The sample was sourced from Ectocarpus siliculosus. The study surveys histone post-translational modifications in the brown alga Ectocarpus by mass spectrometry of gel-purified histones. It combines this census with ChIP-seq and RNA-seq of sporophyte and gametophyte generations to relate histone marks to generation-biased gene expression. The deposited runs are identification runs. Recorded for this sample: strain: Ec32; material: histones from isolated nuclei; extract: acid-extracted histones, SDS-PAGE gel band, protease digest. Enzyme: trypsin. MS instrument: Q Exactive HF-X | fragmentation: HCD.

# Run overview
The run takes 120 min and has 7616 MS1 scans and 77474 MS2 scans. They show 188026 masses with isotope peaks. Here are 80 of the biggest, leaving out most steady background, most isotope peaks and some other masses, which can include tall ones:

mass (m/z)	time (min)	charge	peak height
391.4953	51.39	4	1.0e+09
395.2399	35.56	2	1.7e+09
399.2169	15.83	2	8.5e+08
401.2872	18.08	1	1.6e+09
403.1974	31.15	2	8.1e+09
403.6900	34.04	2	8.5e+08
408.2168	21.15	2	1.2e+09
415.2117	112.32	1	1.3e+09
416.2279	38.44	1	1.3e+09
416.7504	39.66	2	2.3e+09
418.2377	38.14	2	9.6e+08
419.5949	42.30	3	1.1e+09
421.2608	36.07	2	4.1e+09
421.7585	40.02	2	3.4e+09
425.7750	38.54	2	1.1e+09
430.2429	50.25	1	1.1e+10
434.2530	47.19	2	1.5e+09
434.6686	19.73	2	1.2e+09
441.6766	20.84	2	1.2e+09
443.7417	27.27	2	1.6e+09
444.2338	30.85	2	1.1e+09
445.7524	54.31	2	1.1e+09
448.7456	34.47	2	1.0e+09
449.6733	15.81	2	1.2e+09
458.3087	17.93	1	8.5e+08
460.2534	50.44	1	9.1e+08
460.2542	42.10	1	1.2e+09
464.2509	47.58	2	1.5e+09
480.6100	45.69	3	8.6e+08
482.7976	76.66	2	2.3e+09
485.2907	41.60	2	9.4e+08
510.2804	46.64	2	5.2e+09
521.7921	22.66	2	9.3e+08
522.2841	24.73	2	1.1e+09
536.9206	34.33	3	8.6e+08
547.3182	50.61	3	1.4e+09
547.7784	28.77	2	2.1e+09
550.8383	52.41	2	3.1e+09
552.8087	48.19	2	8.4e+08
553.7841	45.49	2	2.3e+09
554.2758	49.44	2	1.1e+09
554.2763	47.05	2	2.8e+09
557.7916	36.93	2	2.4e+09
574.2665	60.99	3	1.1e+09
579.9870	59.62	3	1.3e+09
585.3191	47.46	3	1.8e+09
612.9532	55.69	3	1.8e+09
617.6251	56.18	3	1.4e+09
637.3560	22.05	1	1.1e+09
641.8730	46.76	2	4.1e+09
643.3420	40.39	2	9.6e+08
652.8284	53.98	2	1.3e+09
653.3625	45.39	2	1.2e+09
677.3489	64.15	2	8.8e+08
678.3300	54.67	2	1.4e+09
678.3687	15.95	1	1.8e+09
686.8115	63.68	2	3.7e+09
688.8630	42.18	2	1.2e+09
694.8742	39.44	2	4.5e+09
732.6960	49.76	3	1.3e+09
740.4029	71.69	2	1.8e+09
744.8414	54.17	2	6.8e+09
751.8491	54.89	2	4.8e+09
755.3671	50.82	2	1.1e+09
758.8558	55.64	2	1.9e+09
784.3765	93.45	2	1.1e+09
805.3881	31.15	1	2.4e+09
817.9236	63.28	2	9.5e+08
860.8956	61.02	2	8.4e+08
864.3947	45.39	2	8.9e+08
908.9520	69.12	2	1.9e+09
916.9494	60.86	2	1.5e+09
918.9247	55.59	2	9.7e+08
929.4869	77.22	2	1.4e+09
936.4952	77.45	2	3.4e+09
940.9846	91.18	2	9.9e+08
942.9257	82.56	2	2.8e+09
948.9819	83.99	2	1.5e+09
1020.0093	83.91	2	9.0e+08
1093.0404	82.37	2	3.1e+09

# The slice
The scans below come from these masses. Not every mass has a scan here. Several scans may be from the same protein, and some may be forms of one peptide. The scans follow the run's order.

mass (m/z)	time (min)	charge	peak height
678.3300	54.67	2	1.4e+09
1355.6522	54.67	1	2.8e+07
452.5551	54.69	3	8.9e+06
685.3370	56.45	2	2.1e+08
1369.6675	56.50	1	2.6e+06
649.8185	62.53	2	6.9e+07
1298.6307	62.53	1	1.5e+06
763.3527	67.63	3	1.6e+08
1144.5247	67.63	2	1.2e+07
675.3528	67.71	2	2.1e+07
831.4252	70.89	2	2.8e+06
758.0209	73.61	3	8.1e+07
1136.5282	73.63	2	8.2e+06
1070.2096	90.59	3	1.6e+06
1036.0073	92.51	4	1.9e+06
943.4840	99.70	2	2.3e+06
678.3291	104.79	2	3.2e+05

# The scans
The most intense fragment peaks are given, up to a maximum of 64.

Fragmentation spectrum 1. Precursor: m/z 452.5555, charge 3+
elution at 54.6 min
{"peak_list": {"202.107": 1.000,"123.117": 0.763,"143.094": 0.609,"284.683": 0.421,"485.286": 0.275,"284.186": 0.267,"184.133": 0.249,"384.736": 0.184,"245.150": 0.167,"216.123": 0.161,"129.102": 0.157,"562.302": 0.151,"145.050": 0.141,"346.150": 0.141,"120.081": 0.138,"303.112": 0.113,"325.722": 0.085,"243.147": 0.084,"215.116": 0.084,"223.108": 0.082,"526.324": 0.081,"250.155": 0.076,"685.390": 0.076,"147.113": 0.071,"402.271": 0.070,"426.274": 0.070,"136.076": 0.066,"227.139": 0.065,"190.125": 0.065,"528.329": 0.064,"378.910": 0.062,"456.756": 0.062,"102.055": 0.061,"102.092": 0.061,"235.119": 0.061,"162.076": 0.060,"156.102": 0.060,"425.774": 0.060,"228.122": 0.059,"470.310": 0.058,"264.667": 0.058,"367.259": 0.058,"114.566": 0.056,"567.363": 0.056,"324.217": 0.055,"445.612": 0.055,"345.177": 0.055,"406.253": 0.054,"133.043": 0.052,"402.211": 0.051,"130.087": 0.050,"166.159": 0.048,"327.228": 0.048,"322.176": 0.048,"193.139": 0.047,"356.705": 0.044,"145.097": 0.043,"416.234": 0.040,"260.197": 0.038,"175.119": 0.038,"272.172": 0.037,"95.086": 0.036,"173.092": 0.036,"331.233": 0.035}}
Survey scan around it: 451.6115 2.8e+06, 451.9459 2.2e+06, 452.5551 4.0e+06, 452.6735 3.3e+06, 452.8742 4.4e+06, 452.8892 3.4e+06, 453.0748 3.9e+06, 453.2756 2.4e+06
Ranked matches: {"ATSYEEIC[+57.0215]AAIK": 0.90}
Peak labels:
102.055	imm E
129.102	y1-H2O
130.087	y1-NH3
133.043	imm C(cam)
136.076	imm Y
145.097	a2
147.113	y1
173.092	b2
260.197	y2
331.233	y3
402.271	y4
562.302	y5

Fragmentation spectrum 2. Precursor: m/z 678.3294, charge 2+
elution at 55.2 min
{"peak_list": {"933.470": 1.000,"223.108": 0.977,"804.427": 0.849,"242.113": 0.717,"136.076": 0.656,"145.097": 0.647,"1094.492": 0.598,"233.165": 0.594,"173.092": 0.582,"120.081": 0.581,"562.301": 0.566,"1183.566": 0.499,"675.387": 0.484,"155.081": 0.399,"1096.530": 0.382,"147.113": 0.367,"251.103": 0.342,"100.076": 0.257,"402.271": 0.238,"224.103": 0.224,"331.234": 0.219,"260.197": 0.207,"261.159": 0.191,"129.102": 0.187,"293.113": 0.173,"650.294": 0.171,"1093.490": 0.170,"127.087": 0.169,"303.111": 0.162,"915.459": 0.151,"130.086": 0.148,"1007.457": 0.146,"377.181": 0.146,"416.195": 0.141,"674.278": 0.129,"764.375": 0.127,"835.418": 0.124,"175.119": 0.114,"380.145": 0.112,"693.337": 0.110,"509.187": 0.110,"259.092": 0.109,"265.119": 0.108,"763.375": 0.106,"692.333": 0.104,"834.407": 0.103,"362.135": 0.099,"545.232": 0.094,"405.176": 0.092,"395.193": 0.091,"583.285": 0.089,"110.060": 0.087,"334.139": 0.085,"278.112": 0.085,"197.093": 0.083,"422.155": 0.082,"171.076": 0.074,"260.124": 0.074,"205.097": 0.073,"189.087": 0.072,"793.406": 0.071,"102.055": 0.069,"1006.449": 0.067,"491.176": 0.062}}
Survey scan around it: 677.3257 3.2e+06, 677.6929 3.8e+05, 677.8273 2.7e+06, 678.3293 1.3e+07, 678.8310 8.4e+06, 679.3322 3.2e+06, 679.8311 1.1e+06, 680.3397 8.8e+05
Same neutral mass as scan 1, in a different charge state. Recurring here: scan 1's b2, y1, y2, y3, y4 and y5.
Ranked matches: {"ATSYEEIC[+57.0215]AAIK": 0.99}
Peak labels:
102.055	imm E
129.102	y1-H2O
130.086	y1-NH3
136.076	imm Y
145.097	a2
147.113	y1
155.081	b2-H2O
171.076	int(TS-H2O)
173.092	b2
189.087	int(TS)
223.108	int(SY-CO)
242.113	b3-H2O
251.103	int(SY)
259.092	int(EE)
260.124	b3
260.197	y2
265.119	int(YE-CO)
293.113	int(YE)
303.111	int(C[+57.0215]AA)
331.234	y3
362.135	int(SYE-H2O)
380.145	int(SYE)
402.271	y4
405.176	b4-H2O
416.195	int(IC[+57.0215]AA)
422.155	int(YEE)
509.187	int(SYEE)
562.301	y5
583.285	y10-H2O++
675.387	y6
804.427	y7
915.459	y8-H2O
933.470	y8
1096.530	y9
1183.566	y10

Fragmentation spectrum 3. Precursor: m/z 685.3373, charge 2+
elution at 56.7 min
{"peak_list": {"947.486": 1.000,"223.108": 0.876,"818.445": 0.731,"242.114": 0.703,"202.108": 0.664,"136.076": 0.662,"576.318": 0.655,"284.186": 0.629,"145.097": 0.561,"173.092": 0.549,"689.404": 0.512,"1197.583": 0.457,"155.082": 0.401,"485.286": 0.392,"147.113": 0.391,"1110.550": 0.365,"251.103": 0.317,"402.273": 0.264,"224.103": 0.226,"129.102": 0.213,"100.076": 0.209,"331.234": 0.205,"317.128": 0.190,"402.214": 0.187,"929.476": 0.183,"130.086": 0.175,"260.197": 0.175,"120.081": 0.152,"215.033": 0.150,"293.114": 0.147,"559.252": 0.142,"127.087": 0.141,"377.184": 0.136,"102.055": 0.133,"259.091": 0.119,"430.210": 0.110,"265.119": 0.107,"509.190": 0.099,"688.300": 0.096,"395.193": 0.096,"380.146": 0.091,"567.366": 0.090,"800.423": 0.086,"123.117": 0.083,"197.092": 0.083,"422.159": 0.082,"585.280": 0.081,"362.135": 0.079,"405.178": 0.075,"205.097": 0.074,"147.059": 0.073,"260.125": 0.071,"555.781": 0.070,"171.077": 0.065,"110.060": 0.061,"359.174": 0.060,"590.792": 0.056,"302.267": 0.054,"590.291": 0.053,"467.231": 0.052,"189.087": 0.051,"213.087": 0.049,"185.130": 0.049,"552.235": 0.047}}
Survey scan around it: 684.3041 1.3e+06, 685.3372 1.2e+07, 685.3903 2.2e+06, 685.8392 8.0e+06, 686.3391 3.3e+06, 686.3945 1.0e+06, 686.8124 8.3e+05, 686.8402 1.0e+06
Against scan 1, the neutral mass is about 14.02 Da heavier. The peaks in common include scan 1's b2, y1, y2, y3 and y4. Moved by the same mass: that scan's y5 to 576.318.
Ranked matches: {"ATSYEEIC[+71.0371]AAIK": 0.90}
Peak labels:
102.055	imm E
129.102	y1-H2O
130.086	y1-NH3
136.076	imm Y
145.097	a2
147.113	y1
155.082	b2-H2O
171.077	int(TS-H2O)
173.092	b2
185.130	int(AI)
189.087	int(TS)
223.108	int(SY-CO)
242.114	b3-H2O
251.103	int(SY)
259.091	int(EE)
260.125	b3
260.197	y2
265.119	int(YE-CO)
293.114	int(YE)
317.128	int(C[+71.0371]AA)
331.234	y3
359.174	int(IC[+71.0371]A)
362.135	int(SYE-H2O)
380.146	int(SYE)
402.273	y4
405.178	b4-H2O
422.159	int(YEE)
430.210	int(IC[+71.0371]AA)
509.190	int(SYEE)
552.235	b5
555.781	y9++
576.318	y5
590.291	y10-H2O++
590.792	y10-H2O++ iso1
689.404	y6
818.445	y7
929.476	y8-H2O
947.486	y8
1110.550	y9
1197.583	y10

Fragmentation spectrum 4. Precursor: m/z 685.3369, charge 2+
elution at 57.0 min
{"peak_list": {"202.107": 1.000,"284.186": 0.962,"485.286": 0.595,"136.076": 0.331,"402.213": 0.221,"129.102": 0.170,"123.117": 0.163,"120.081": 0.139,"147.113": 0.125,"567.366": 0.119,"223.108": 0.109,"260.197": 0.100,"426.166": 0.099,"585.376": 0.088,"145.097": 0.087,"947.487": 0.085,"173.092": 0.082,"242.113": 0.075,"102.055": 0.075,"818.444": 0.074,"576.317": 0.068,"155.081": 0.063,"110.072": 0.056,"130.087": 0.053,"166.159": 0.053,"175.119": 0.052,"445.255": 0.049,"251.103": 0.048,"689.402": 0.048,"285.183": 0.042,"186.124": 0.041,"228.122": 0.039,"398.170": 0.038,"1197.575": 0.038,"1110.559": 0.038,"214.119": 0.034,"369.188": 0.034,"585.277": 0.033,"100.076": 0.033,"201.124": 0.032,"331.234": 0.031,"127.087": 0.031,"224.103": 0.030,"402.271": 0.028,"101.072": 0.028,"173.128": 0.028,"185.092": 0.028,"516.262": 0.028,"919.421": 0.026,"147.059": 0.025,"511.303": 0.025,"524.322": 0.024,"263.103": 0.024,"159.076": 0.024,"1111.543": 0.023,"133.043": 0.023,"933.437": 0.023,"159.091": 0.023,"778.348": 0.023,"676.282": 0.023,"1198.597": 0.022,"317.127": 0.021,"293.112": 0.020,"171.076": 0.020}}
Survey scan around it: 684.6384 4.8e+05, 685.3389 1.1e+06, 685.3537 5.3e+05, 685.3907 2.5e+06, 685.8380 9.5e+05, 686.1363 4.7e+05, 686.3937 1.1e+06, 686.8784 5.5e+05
The same precursor as scan 3 and at about the same time. Recurring here: that scan's y3, y4, y5, y6, y7, y8, y9 and y10.
Ranked matches: {"ATSYEEIC[+71.0371]AAIK": 0.90}
Peak labels:
102.055	imm E
129.102	y1-H2O
130.087	y1-NH3
136.076	imm Y
145.097	a2
147.113	y1
155.081	b2-H2O
173.092	b2
242.113	b3-H2O
260.197	y2
317.127	int(C[+71.0371]AA)
331.234	y3
402.271	y4
576.317	y5
689.402	y6
818.444	y7
947.487	y8
1110.559	y9
1197.575	y10

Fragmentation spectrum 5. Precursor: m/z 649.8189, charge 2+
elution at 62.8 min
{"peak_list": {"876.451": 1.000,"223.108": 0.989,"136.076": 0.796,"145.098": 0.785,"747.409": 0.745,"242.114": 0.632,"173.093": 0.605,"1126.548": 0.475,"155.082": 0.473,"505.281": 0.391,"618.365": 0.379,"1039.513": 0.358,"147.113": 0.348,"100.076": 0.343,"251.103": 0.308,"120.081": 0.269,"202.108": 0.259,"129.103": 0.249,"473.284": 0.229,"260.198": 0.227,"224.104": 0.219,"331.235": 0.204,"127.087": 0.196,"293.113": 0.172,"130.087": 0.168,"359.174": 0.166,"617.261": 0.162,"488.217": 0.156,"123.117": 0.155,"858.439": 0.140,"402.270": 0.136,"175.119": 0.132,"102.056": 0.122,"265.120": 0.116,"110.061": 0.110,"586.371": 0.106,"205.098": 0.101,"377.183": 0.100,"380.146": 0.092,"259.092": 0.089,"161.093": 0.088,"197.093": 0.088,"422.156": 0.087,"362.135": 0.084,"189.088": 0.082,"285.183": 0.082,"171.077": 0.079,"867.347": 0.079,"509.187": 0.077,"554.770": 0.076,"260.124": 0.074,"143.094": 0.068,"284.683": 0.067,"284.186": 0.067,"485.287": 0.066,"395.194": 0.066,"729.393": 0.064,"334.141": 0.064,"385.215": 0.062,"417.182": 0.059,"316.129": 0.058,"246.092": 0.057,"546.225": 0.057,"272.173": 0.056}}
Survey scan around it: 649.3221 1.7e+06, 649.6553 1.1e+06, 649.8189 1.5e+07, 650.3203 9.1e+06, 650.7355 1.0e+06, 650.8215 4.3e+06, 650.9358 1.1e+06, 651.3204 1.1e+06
Relative to scan 2, this peptide measures about 57.02 Da lighter. The peaks in common include scan 2's b2, b3, y1, y2, y3 and y4. Moved by the same mass: that scan's y5 to 505.281, y6 to 618.365, y7 to 747.409, y8 to 876.451, y9 to 1039.513.
Ranked matches: {"ATSYEEICAAIK": 0.99}
Peak labels:
102.056	imm E
129.103	y1-H2O
130.087	y1-NH3
136.076	imm Y
145.098	a2
147.113	y1
155.082	b2-H2O
161.093	int(TS-CO)
171.077	int(TS-H2O)
173.093	b2
189.088	int(TS)
223.108	int(SY-CO)
242.114	b3-H2O
246.092	int(CAA)
251.103	int(SY)
259.092	int(EE)
260.124	b3
260.198	y2
265.120	int(YE-CO)
293.113	int(YE)
331.235	y3
359.174	int(ICAA)
362.135	int(SYE-H2O)
380.146	int(SYE)
402.270	y4
417.182	int(EICA)
422.156	int(YEE)
505.281	y5
509.187	int(SYEE)
554.770	y10-H2O++
618.365	y6
729.393	y7-H2O
747.409	y7
858.439	y8-H2O
876.451	y8
1039.513	y9
1126.548	y10

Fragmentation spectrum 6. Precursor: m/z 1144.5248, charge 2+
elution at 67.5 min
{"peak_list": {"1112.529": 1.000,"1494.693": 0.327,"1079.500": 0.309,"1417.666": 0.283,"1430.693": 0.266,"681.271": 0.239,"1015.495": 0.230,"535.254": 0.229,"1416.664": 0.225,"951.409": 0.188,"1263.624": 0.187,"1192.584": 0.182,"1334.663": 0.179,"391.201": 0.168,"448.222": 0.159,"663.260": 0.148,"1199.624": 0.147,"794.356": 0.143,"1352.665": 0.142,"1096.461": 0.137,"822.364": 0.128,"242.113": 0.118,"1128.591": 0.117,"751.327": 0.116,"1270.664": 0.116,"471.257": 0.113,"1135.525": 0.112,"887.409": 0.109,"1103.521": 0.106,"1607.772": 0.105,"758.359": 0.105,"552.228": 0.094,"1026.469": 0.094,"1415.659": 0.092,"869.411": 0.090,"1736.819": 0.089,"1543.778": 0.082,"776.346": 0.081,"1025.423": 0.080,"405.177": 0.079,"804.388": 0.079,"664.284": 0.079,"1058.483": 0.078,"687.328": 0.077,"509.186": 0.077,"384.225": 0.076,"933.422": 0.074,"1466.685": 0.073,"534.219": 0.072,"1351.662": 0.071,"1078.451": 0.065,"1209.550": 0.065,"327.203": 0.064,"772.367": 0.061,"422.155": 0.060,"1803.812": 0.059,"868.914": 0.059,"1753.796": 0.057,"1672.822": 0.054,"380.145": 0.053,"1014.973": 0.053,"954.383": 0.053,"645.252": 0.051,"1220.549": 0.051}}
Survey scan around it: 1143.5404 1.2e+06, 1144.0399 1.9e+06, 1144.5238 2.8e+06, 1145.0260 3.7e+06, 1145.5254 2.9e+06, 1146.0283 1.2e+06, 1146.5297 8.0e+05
Compared with scan 1, this peptide measures about 932.39 Da heavier. Shifted by that mass: scan 1's y1 to 1079.500 (y10 here), y2 to 1192.584 (y11 here), y3 to 1263.624 (y12 here), y4 to 1334.663 (y13 here), y5 to 1494.693 (y14 here).
Ranked matches: {"ATSYEEIC[+57.0215]AAIKEASESGPM[+15.9949]K": 0.99}
Peak labels:
242.113	b3-H2O
327.203	y3-CH4SO
380.145	int(SYE)
384.225	y4-CH4SO
391.201	y3
405.177	b4-H2O
422.155	int(YEE)
448.222	y4
471.257	y5-CH4SO
509.186	int(SYEE)
534.219	b5-H2O
535.254	y5
552.228	b5
663.260	b6-H2O
681.271	b6
687.328	y7-CH4SO
751.327	y7
776.346	b7-H2O
794.356	b7
804.388	y15++
822.364	y8
868.914	y16++
869.411	y16++ iso1
887.409	y9-CH4SO
951.409	y9
954.383	b8
1014.973	y18++
1025.423	b9
1058.483	y19++
1078.451	b10-H2O
1079.500	y10
1096.461	b10
1112.529	precursor-CH4SO++
1128.591	y11-CH4SO
1135.525	precursor-H2O++
1192.584	y11
1199.624	y12-CH4SO
1209.550	b11
1263.624	y12
1270.664	y13-CH4SO
1334.663	y13
1430.693	y14-CH4SO
1466.685	b13
1494.693	y14
1543.778	y15-CH4SO
1607.772	y15
1672.822	y16-CH4SO
1736.819	y16
1753.796	b16

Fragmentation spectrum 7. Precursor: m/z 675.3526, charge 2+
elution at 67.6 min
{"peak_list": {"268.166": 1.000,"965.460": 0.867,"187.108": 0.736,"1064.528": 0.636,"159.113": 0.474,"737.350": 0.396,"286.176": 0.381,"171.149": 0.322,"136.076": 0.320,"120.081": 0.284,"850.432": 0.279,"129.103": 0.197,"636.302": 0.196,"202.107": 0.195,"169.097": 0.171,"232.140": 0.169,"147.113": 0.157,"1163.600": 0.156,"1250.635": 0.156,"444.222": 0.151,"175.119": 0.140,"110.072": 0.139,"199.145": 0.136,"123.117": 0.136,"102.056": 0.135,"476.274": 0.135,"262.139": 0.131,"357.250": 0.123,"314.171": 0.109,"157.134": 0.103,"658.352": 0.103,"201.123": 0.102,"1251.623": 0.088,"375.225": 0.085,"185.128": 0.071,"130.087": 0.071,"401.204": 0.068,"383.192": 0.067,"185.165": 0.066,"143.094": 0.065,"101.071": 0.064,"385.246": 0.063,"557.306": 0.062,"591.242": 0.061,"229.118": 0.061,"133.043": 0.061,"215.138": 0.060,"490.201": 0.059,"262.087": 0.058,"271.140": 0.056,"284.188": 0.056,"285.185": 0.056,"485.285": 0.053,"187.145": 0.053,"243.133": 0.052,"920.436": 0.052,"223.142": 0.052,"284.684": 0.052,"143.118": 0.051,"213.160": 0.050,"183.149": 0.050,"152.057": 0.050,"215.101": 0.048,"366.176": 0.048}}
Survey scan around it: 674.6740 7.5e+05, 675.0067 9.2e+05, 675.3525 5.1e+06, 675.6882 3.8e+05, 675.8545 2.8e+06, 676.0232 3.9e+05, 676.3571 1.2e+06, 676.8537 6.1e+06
Ranked matches: {"VSVVDLTC[+57.0215]TLDK": 0.99}
Peak labels:
129.103	y1-H2O
130.087	y1-NH3
133.043	imm C(cam)
147.113	y1
159.113	a2
169.097	b2-H2O
171.149	int(VV-CO)
187.108	b2
187.145	int(LT-CO)
199.145	int(VV)
201.123	int(DL-CO)
215.101	int(VD)
215.138	int(LT)
229.118	int(DL)
262.087	int(TC[+57.0215])
262.139	y2
268.166	b3-H2O
286.176	b3
314.171	int(VVD)
357.250	a4
375.225	y3
385.246	b4
401.204	int(SVVD)
476.274	y4
490.201	int(DLTC[+57.0215])
636.302	y5
737.350	y6
850.432	y7
965.460	y8
1064.528	y9
1163.600	y10
1250.635	y11

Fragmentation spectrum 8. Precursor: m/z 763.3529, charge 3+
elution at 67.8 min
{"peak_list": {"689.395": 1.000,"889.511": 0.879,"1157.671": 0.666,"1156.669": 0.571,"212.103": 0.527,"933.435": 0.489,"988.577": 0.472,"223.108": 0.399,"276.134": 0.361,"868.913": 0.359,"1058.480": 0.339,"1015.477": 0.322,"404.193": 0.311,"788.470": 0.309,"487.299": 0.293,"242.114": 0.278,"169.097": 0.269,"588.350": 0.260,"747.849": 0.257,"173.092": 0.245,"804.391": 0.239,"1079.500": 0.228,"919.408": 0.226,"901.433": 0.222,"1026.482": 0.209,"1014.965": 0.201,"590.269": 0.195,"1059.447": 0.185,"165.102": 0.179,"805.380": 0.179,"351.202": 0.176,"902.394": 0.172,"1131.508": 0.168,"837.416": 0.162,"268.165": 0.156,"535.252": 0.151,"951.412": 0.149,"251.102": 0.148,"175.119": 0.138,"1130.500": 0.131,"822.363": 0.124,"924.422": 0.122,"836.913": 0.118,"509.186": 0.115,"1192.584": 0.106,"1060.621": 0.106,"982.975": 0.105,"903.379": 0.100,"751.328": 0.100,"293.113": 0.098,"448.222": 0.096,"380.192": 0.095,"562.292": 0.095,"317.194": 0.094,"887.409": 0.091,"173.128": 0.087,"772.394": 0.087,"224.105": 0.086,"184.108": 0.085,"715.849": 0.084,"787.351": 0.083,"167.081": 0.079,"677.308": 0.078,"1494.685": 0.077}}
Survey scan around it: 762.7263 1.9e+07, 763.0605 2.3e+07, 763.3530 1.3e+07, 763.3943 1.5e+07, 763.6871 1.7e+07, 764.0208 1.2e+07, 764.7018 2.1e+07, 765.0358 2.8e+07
Same neutral mass as scan 6, at another charge and at about the same time. Shared peaks include scan 6's y9, y10, y11, y14, y15++, y16++, y18++ and y19++.
Ranked matches: {"ATSYEEIC[+57.0215]AAIKEASESGPM[+15.9949]K": 0.99}
Peak labels:
173.092	b2
242.114	b3-H2O
448.222	y4
509.186	int(SYEE)
535.252	y5
715.849	y14-CH4SO++
747.849	y14++
751.328	y7
772.394	y15-CH4SO++
804.391	y15++
822.363	y8
836.913	y16-CH4SO++
837.416	y16-CH4SO++ iso1
868.913	y16++
887.409	y9-CH4SO
901.433	y17-CH4SO++
924.422	y17-H2O++
933.435	y17++
951.412	y9
1014.965	y18++
1026.482	y19-CH4SO++
1058.480	y19++
1079.500	y10
1192.584	y11
1494.685	y14
Probably co-isolated: FQQWSQNPNPAVTVTTGIAAR (3+, m/z 762.73): y1 175.119, b2 276.134, y3 317.194, b3 404.193, y5 487.299, y6 588.350, b4 590.269, b5 677.308, y7 689.395, y9 889.511, b7 919.408, y10 988.577, b9 1130.500, y12 1156.669

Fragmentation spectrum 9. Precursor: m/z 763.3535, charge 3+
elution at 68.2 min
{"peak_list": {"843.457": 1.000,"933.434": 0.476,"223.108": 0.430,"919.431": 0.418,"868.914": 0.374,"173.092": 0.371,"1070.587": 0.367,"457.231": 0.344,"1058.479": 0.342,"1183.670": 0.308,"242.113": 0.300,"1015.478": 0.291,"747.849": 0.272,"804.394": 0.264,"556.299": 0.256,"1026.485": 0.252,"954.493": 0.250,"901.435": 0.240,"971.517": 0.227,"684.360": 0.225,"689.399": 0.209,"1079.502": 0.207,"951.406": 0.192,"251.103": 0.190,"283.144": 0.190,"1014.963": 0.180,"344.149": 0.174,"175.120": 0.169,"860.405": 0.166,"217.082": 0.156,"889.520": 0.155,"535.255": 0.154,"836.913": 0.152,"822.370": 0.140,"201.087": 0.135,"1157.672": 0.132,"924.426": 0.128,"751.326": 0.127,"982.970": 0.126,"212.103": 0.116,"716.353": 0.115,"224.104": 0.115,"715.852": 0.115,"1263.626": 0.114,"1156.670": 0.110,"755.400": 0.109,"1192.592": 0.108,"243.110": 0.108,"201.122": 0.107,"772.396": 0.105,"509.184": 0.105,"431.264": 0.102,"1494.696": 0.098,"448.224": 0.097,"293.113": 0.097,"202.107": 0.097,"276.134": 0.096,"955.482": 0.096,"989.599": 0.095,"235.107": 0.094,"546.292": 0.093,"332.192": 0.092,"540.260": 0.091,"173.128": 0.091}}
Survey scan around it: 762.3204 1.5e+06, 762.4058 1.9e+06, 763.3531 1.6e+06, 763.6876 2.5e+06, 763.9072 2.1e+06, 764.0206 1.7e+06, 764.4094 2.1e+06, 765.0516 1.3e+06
The same precursor as scan 8 and at about the same time. Shared peaks include that scan's y11, y14, y14++, y15++, y16++, y17++, y18++ and y19++.
Ranked matches: {"ATSYEEIC[+57.0215]AAIKEASESGPM[+15.9949]K": 0.99}
Peak labels:
173.092	b2
242.113	b3-H2O
448.224	y4
509.184	int(SYEE)
535.255	y5
540.260	y10++
715.852	y14-CH4SO++
716.353	y14-CH4SO++ iso1
747.849	y14++
751.326	y7
772.396	y15-CH4SO++
804.394	y15++
822.370	y8
836.913	y16-CH4SO++
860.405	y16-NH3++
868.914	y16++
901.435	y17-CH4SO++
924.426	y17-H2O++
933.434	y17++
951.406	y9
982.970	y18-CH4SO++
1014.963	y18++
1026.485	y19-CH4SO++
1058.479	y19++
1079.502	y10
1192.592	y11
1263.626	y12
1494.696	y14

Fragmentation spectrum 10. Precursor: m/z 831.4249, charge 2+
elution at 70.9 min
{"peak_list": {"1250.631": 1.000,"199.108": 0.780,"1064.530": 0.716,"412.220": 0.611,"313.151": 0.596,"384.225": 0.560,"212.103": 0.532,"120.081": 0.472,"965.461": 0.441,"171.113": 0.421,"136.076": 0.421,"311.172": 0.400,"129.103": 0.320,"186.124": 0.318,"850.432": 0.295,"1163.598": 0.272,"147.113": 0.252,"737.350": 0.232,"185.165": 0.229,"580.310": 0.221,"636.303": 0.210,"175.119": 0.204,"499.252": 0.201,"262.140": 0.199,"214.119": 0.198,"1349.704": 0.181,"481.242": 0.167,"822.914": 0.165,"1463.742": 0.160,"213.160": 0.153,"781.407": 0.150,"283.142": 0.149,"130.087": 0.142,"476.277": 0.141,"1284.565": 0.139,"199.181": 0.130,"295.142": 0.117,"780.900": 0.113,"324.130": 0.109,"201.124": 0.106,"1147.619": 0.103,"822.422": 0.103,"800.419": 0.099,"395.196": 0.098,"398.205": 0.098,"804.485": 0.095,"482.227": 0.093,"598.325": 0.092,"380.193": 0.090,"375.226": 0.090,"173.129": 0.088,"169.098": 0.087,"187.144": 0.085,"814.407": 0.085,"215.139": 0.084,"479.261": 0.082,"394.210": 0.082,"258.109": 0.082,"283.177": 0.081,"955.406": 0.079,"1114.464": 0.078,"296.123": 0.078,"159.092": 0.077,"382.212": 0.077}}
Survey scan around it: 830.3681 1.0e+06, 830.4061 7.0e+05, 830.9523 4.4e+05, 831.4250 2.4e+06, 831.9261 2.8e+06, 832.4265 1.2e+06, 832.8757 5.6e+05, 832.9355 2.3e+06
Relative to scan 7, the neutral mass is about 312.14 Da heavier. The peaks in common include scan 7's y4, y5, y6, y7, y8, y9, y10 and y11. Shifted by that mass: scan 7's b2 to 499.252 (b5 here), b3 to 598.325 (b6 here).
Ranked matches: {"TPNVSVVDLTC[+57.0215]TLDK": 0.99}
Peak labels:
129.103	y1-H2O
130.087	y1-NH3
147.113	y1
171.113	a2
186.124	int(NV-CO)
187.144	int(LT-CO)
199.108	b2
212.103	int(PN)
214.119	int(NV)
215.139	int(LT)
262.140	y2
295.142	b3-H2O
296.123	b3-NH3
311.172	int(PNV)
313.151	b3
375.226	y3
384.225	a4
394.210	b4-H2O
395.196	b4-NH3
398.205	int(PNVS)
412.220	b4
476.277	y4
481.242	b5-H2O
482.227	b5-NH3
499.252	b5
580.310	b6-H2O
598.325	b6
636.303	y5
737.350	y6
780.900	y14++
781.407	y14++ iso1
822.422	precursor-H2O++
822.914	precursor-NH3++
850.432	y7
965.461	y8
1064.530	y9
1163.598	y10
1250.631	y11
1349.704	y12
1463.742	y13

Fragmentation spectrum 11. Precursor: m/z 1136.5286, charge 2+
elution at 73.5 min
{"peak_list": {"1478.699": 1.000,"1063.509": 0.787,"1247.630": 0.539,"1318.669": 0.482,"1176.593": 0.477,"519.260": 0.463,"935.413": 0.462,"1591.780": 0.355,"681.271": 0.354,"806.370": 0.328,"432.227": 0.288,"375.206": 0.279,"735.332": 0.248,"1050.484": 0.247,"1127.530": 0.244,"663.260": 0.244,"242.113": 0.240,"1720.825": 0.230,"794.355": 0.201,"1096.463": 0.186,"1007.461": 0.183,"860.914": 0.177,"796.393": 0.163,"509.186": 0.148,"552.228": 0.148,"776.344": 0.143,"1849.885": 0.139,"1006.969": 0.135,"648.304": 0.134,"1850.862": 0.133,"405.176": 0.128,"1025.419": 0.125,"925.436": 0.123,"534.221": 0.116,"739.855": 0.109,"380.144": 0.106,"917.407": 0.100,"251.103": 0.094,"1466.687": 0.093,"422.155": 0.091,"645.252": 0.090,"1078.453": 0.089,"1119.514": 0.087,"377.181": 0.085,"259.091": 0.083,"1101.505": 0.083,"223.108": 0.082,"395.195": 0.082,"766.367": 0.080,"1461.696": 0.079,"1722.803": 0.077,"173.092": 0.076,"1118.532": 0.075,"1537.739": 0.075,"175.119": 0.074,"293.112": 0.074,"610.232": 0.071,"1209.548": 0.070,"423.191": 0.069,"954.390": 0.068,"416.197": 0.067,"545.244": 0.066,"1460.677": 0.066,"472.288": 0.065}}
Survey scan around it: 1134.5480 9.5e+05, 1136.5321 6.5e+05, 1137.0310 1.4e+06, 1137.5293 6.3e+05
Against scan 6, the neutral mass is about 15.99 Da lighter. Shared peaks include that scan's b5, b6, b7, b8, b9, b10, b11 and b13. Shifted by that mass: scan 6's y3 to 375.206, y4 to 432.227, y5 to 519.260, y7 to 735.332, y8 to 806.370.
Ranked matches: {"ATSYEEIC[+57.0215]AAIKEASESGPMK": 0.99}
Peak labels:
173.092	b2
223.108	int(SY-CO)
242.113	b3-H2O
251.103	int(SY)
259.091	int(EE)
293.112	int(YE)
375.206	y3
380.144	int(SYE)
395.195	a4
405.176	b4-H2O
416.197	int(IC[+57.0215]AA)
422.155	int(YEE)
423.191	b4
432.227	y4
509.186	int(SYEE)
519.260	y5
534.221	b5-H2O
552.228	b5
648.304	y6
663.260	b6-H2O
681.271	b6
735.332	y7
739.855	y14++
766.367	a7
776.344	b7-H2O
794.355	b7
796.393	y15++
806.370	y8
860.914	y16++
917.407	y9-H2O
925.436	y17++
935.413	y9
954.390	b8
1006.969	y18++
1025.419	b9
1050.484	y19++
1063.509	y10
1078.453	b10-H2O
1096.463	b10
1127.530	precursor-H2O++
1176.593	y11
1209.548	b11
1247.630	y12
1318.669	y13
1460.677	y14-H2O
1466.687	b13
1478.699	y14
1591.780	y15
1720.825	y16
1849.885	y17

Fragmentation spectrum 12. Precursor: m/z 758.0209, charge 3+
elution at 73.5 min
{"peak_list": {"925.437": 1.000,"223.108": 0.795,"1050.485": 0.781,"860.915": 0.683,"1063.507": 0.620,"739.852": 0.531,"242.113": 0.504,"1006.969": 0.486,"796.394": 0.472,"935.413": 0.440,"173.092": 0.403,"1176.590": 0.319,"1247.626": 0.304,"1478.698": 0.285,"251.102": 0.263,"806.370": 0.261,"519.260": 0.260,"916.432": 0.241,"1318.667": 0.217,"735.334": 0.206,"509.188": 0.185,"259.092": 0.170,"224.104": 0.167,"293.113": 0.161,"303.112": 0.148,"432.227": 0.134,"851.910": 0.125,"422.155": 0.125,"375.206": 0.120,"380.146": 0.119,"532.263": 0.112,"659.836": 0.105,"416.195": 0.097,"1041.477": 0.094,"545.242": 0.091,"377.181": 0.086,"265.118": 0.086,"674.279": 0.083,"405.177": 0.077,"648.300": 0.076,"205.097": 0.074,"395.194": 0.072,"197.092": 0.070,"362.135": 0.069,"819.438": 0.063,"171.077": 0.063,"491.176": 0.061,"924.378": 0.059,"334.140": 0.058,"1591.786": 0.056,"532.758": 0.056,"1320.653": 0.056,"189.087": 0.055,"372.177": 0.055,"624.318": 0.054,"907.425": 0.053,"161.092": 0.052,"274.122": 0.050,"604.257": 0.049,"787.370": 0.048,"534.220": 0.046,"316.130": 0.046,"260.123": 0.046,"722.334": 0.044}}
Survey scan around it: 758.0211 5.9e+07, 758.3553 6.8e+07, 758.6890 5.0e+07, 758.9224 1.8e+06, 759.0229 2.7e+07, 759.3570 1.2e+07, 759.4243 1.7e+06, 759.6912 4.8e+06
Same neutral mass as scan 11, in a different charge state and at about the same time. Recurring here: scan 11's y14, y14++, y15, y15++, y16++, y17++, y18++ and y19++.
Ranked matches: {"ATSYEEIC[+57.0215]AAIKEASESGPMK": 0.99}
Peak labels:
161.092	int(TS-CO)
171.077	int(TS-H2O)
173.092	b2
189.087	int(TS)
223.108	int(SY-CO)
242.113	b3-H2O
251.102	int(SY)
259.092	int(EE)
260.123	b3
265.118	int(YE-CO)
274.122	int(IC[+57.0215])
293.113	int(YE)
303.112	int(C[+57.0215]AA)
362.135	int(SYE-H2O)
372.177	int(EEI)
375.206	y3
380.146	int(SYE)
405.177	b4-H2O
416.195	int(IC[+57.0215]AA)
422.155	int(YEE)
432.227	y4
509.188	int(SYEE)
519.260	y5
532.263	y10++
534.220	b5-H2O
624.318	y12++
648.300	y6
659.836	y13++
735.334	y7
739.852	y14++
796.394	y15++
806.370	y8
851.910	y16-H2O++
860.915	y16++
916.432	y17-H2O++
925.437	y17++
935.413	y9
1006.969	y18++
1041.477	y19-H2O++
1050.485	y19++
1063.507	y10
1176.590	y11
1247.626	y12
1318.667	y13
1478.698	y14
1591.786	y15

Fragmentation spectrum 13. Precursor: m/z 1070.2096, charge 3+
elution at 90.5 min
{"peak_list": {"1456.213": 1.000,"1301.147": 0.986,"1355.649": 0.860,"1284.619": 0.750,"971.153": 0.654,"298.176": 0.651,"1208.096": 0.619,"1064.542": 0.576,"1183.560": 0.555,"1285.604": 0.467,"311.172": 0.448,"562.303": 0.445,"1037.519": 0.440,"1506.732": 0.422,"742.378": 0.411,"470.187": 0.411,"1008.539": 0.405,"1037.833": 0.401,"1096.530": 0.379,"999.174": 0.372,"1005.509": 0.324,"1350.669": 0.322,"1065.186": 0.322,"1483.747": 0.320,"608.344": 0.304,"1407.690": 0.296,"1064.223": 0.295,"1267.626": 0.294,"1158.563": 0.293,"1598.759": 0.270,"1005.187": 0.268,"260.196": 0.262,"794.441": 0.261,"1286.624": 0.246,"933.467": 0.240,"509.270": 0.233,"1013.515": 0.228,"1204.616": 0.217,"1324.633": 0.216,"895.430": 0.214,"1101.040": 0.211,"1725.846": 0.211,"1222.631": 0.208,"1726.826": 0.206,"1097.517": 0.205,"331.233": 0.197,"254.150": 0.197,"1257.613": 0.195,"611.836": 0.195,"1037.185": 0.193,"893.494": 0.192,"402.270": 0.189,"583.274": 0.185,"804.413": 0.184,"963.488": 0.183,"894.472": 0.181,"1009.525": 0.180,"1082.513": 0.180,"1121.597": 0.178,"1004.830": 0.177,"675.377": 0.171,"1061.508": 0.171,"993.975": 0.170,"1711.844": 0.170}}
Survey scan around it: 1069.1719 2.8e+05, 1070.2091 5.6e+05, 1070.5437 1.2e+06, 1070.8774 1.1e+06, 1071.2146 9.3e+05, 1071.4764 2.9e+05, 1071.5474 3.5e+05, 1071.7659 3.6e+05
Against scan 3, this peptide measures about 1838.95 Da heavier. Shared peaks include that scan's y2, y3 and y4.
Ranked matches: {"VPTPNVSVVDLTC[+71.0371]TLDKATSYEEIC[+57.0215]AAIK": 0.70}
Peak labels:
260.196	y2
298.176	b3
311.172	int(PNV)
331.233	y3
402.270	y4
509.270	b5
562.303	y5
583.274	y10-H2O++
608.344	b6
675.377	y6
742.378	y13++
794.441	b8
804.413	y7
893.494	b9
933.467	y8
971.153	y26+++
993.975	y17++
1004.830	y27+++
1008.539	b10
1013.515	b19++
1037.185	y28+++
1037.519	y28+++ iso1
1064.223	precursor-H2O+++
1064.542	precursor-NH3+++
1096.530	y9
1101.040	y19++
1158.563	y20++
1183.560	y10
1208.096	y21++
1257.613	y22++
1267.626	b23++
1284.619	y11
1301.147	y23++
1350.669	y24++
1355.649	y12
1407.690	y25++
1456.213	y26++
1483.747	y13
1506.732	y27++
1598.759	y14
1711.844	y15
1725.846	b16

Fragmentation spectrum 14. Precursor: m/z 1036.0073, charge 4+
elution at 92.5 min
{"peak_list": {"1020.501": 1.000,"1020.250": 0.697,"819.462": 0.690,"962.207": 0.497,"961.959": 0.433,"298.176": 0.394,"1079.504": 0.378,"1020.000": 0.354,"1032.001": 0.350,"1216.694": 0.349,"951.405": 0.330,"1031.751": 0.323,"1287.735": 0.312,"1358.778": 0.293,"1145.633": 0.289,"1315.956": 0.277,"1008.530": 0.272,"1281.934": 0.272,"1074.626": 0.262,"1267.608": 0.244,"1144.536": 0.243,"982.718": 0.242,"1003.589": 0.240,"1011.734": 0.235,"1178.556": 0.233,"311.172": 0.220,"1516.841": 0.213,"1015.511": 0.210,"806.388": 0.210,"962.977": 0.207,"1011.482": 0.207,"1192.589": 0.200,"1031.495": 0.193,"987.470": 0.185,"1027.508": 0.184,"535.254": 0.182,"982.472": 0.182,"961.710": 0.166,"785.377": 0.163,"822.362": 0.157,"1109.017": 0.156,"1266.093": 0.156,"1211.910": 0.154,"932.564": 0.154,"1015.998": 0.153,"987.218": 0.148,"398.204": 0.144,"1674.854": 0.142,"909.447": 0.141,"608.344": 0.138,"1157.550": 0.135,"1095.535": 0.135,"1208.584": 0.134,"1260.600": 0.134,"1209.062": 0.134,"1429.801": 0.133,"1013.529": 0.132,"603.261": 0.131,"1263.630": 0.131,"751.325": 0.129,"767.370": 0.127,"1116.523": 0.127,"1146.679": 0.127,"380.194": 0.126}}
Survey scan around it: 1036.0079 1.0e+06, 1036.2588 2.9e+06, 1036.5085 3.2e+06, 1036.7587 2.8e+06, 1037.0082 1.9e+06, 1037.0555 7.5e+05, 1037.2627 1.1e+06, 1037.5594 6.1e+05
Ranked matches: {"VPTPNVSVVDLTC[+71.0371]TLDKATSYEEIC[+57.0215]AAIKEASESGPM[+15.9949]K": 0.35}
Peak labels:
298.176	b3
311.172	int(PNV)
398.204	y11+++
535.254	y5
608.344	b6
751.325	y7
822.362	y8
951.405	y9
961.710	y35++++
961.959	y35++++ iso1
962.207	y35++++ iso2
1008.530	b10
1013.529	b19++
1015.511	y10-CH4SO
1020.000	precursor-CH4SO++++
1020.250	precursor-CH4SO++++ iso1
1020.501	precursor-CH4SO++++ iso2
1031.495	precursor-H2O++++
1031.751	precursor-NH3++++
1032.001	precursor-NH3++++ iso1
1079.504	y10
1109.017	y20++
1116.523	y30+++
1144.536	y21++
1178.556	y32+++
1192.589	y11
1208.584	y22++
1263.630	y12
1266.093	y23++
1267.608	b23++
1281.934	y35+++

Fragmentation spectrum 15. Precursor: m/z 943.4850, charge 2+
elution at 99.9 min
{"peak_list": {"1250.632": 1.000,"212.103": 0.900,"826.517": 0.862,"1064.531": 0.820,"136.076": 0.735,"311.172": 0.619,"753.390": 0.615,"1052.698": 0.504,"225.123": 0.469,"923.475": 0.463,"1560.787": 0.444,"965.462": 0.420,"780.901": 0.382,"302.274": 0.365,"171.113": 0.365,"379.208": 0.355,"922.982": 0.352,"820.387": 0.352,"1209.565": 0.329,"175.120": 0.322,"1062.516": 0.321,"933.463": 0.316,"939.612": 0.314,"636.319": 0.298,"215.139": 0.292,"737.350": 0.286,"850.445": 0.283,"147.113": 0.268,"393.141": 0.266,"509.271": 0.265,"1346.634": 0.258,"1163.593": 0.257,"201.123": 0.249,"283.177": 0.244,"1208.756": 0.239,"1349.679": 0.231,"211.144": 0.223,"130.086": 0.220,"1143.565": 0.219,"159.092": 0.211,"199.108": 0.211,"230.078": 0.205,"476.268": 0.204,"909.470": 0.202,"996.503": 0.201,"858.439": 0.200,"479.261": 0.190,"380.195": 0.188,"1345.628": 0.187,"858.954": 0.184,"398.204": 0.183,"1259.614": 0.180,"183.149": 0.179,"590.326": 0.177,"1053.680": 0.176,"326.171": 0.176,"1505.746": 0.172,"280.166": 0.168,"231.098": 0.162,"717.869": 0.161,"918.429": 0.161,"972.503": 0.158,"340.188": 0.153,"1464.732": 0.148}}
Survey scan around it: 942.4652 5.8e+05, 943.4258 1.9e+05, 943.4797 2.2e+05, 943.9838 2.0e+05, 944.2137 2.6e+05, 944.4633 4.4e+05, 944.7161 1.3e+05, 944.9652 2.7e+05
Against scan 10, the neutral mass is about 224.12 Da heavier. Recurring here: scan 10's y1, y4, y6, y8, y9, y10, y11 and y14++.
Ranked matches: {"[+27.9949]-VPTPNVSVVDLTC[+57.0215]TLDK": 0.80}
Peak labels:
130.086	y1-NH3
147.113	y1
225.123	b2
311.172	int(PNV)
326.171	b3
398.204	int(PNVS)
476.268	y4
509.271	int(PTPNV)
737.350	y6
780.901	y14++
965.462	y8
1064.531	y9
1163.593	y10
1250.632	y11
1560.787	y14

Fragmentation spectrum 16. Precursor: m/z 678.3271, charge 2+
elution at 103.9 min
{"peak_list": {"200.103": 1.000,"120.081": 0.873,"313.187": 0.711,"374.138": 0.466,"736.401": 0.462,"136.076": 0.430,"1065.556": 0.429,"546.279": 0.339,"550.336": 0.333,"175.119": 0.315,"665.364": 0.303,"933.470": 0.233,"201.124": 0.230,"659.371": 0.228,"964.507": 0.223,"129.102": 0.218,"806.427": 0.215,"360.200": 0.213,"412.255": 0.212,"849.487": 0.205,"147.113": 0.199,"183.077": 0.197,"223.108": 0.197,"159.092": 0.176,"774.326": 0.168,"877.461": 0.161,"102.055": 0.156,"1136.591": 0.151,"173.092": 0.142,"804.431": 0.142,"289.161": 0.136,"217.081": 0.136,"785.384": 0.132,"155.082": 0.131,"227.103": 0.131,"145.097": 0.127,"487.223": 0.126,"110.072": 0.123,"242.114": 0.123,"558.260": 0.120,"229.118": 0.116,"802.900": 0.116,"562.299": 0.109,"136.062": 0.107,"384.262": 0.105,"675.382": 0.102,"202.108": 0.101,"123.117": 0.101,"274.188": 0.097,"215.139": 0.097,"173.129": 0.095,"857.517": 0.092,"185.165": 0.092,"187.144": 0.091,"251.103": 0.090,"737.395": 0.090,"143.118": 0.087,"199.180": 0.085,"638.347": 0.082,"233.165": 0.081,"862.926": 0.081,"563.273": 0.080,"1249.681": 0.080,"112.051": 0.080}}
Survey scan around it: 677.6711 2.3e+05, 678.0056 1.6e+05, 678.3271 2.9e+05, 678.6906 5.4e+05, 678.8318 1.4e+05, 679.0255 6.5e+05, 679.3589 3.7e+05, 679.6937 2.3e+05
Same precursor as scan 2, but 49 min later. Recurring here: scan 2's b2, y1, y5, y6, y7 and y8.
Ranked matches: {"ATSYEEIC[+57.0215]AAIK": 0.90}
Peak labels:
102.055	imm E
129.102	y1-H2O
136.076	imm Y
145.097	a2
147.113	y1
155.082	b2-H2O
173.092	b2
242.114	b3-H2O
384.262	y4-H2O
562.299	y5
675.382	y6
804.431	y7
933.470	y8
Probably co-isolated: AQLVPEM[+15.9949]LATDLADYLVR (3+, m/z 678.69): y1 175.119, b2 200.103, y2 274.188, b3 313.187, b4 412.255, y4 550.336, b6 638.347, y5 665.364, y6 736.401, b7 785.384, y7 849.487, y8 964.507, y9 1065.556, y10 1136.591, y11 1249.681

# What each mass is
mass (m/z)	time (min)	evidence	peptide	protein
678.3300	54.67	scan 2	ATSYEEIC[+57.0215]AAIK	GAP
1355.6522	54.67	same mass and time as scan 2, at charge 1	ATSYEEIC[+57.0215]AAIK	GAP
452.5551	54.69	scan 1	ATSYEEIC[+57.0215]AAIK	GAP
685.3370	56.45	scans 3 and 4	ATSYEEIC[+71.0371]AAIK	GAP
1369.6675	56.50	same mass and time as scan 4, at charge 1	ATSYEEIC[+71.0371]AAIK	GAP
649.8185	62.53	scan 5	ATSYEEICAAIK	GAP
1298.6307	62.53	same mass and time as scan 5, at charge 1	ATSYEEICAAIK	GAP
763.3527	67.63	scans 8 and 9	ATSYEEIC[+57.0215]AAIKEASESGPM[+15.9949]K	GAP
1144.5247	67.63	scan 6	ATSYEEIC[+57.0215]AAIKEASESGPM[+15.9949]K	GAP
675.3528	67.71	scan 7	VSVVDLTC[+57.0215]TLDK	GAP
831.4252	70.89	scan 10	TPNVSVVDLTC[+57.0215]TLDK	GAP
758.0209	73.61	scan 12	ATSYEEIC[+57.0215]AAIKEASESGPMK	GAP
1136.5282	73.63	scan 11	ATSYEEIC[+57.0215]AAIKEASESGPMK	GAP
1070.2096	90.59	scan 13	VPTPNVSVVDLTC[+71.0371]TLDKATSYEEIC[+57.0215]AAIK (uncertain)	GAP, if the peptide is right
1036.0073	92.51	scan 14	VPTPNVSVVDLTC[+71.0371]TLDKATSYEEIC[+57.0215]AAIKEASESGPM[+15.9949]K (only a guess)	GAP, if the peptide is right
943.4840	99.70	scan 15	[+27.9949]-VPTPNVSVVDLTC[+57.0215]TLDK (uncertain)	GAP, if the peptide is right
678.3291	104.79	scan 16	ATSYEEIC[+57.0215]AAIK	GAP

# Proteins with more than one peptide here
- Scans 1, 2, 3, 4, 5, 6, 7, 8, 9, 10, 11, 12 and 16: 4 peptides of Glyceraldehyde-3-phosphate dehydrogenase (GAP, D7FSU9). These scans cover residues 279-314 of its 385 residues. Scans 13, 14 and 15 may belong here too.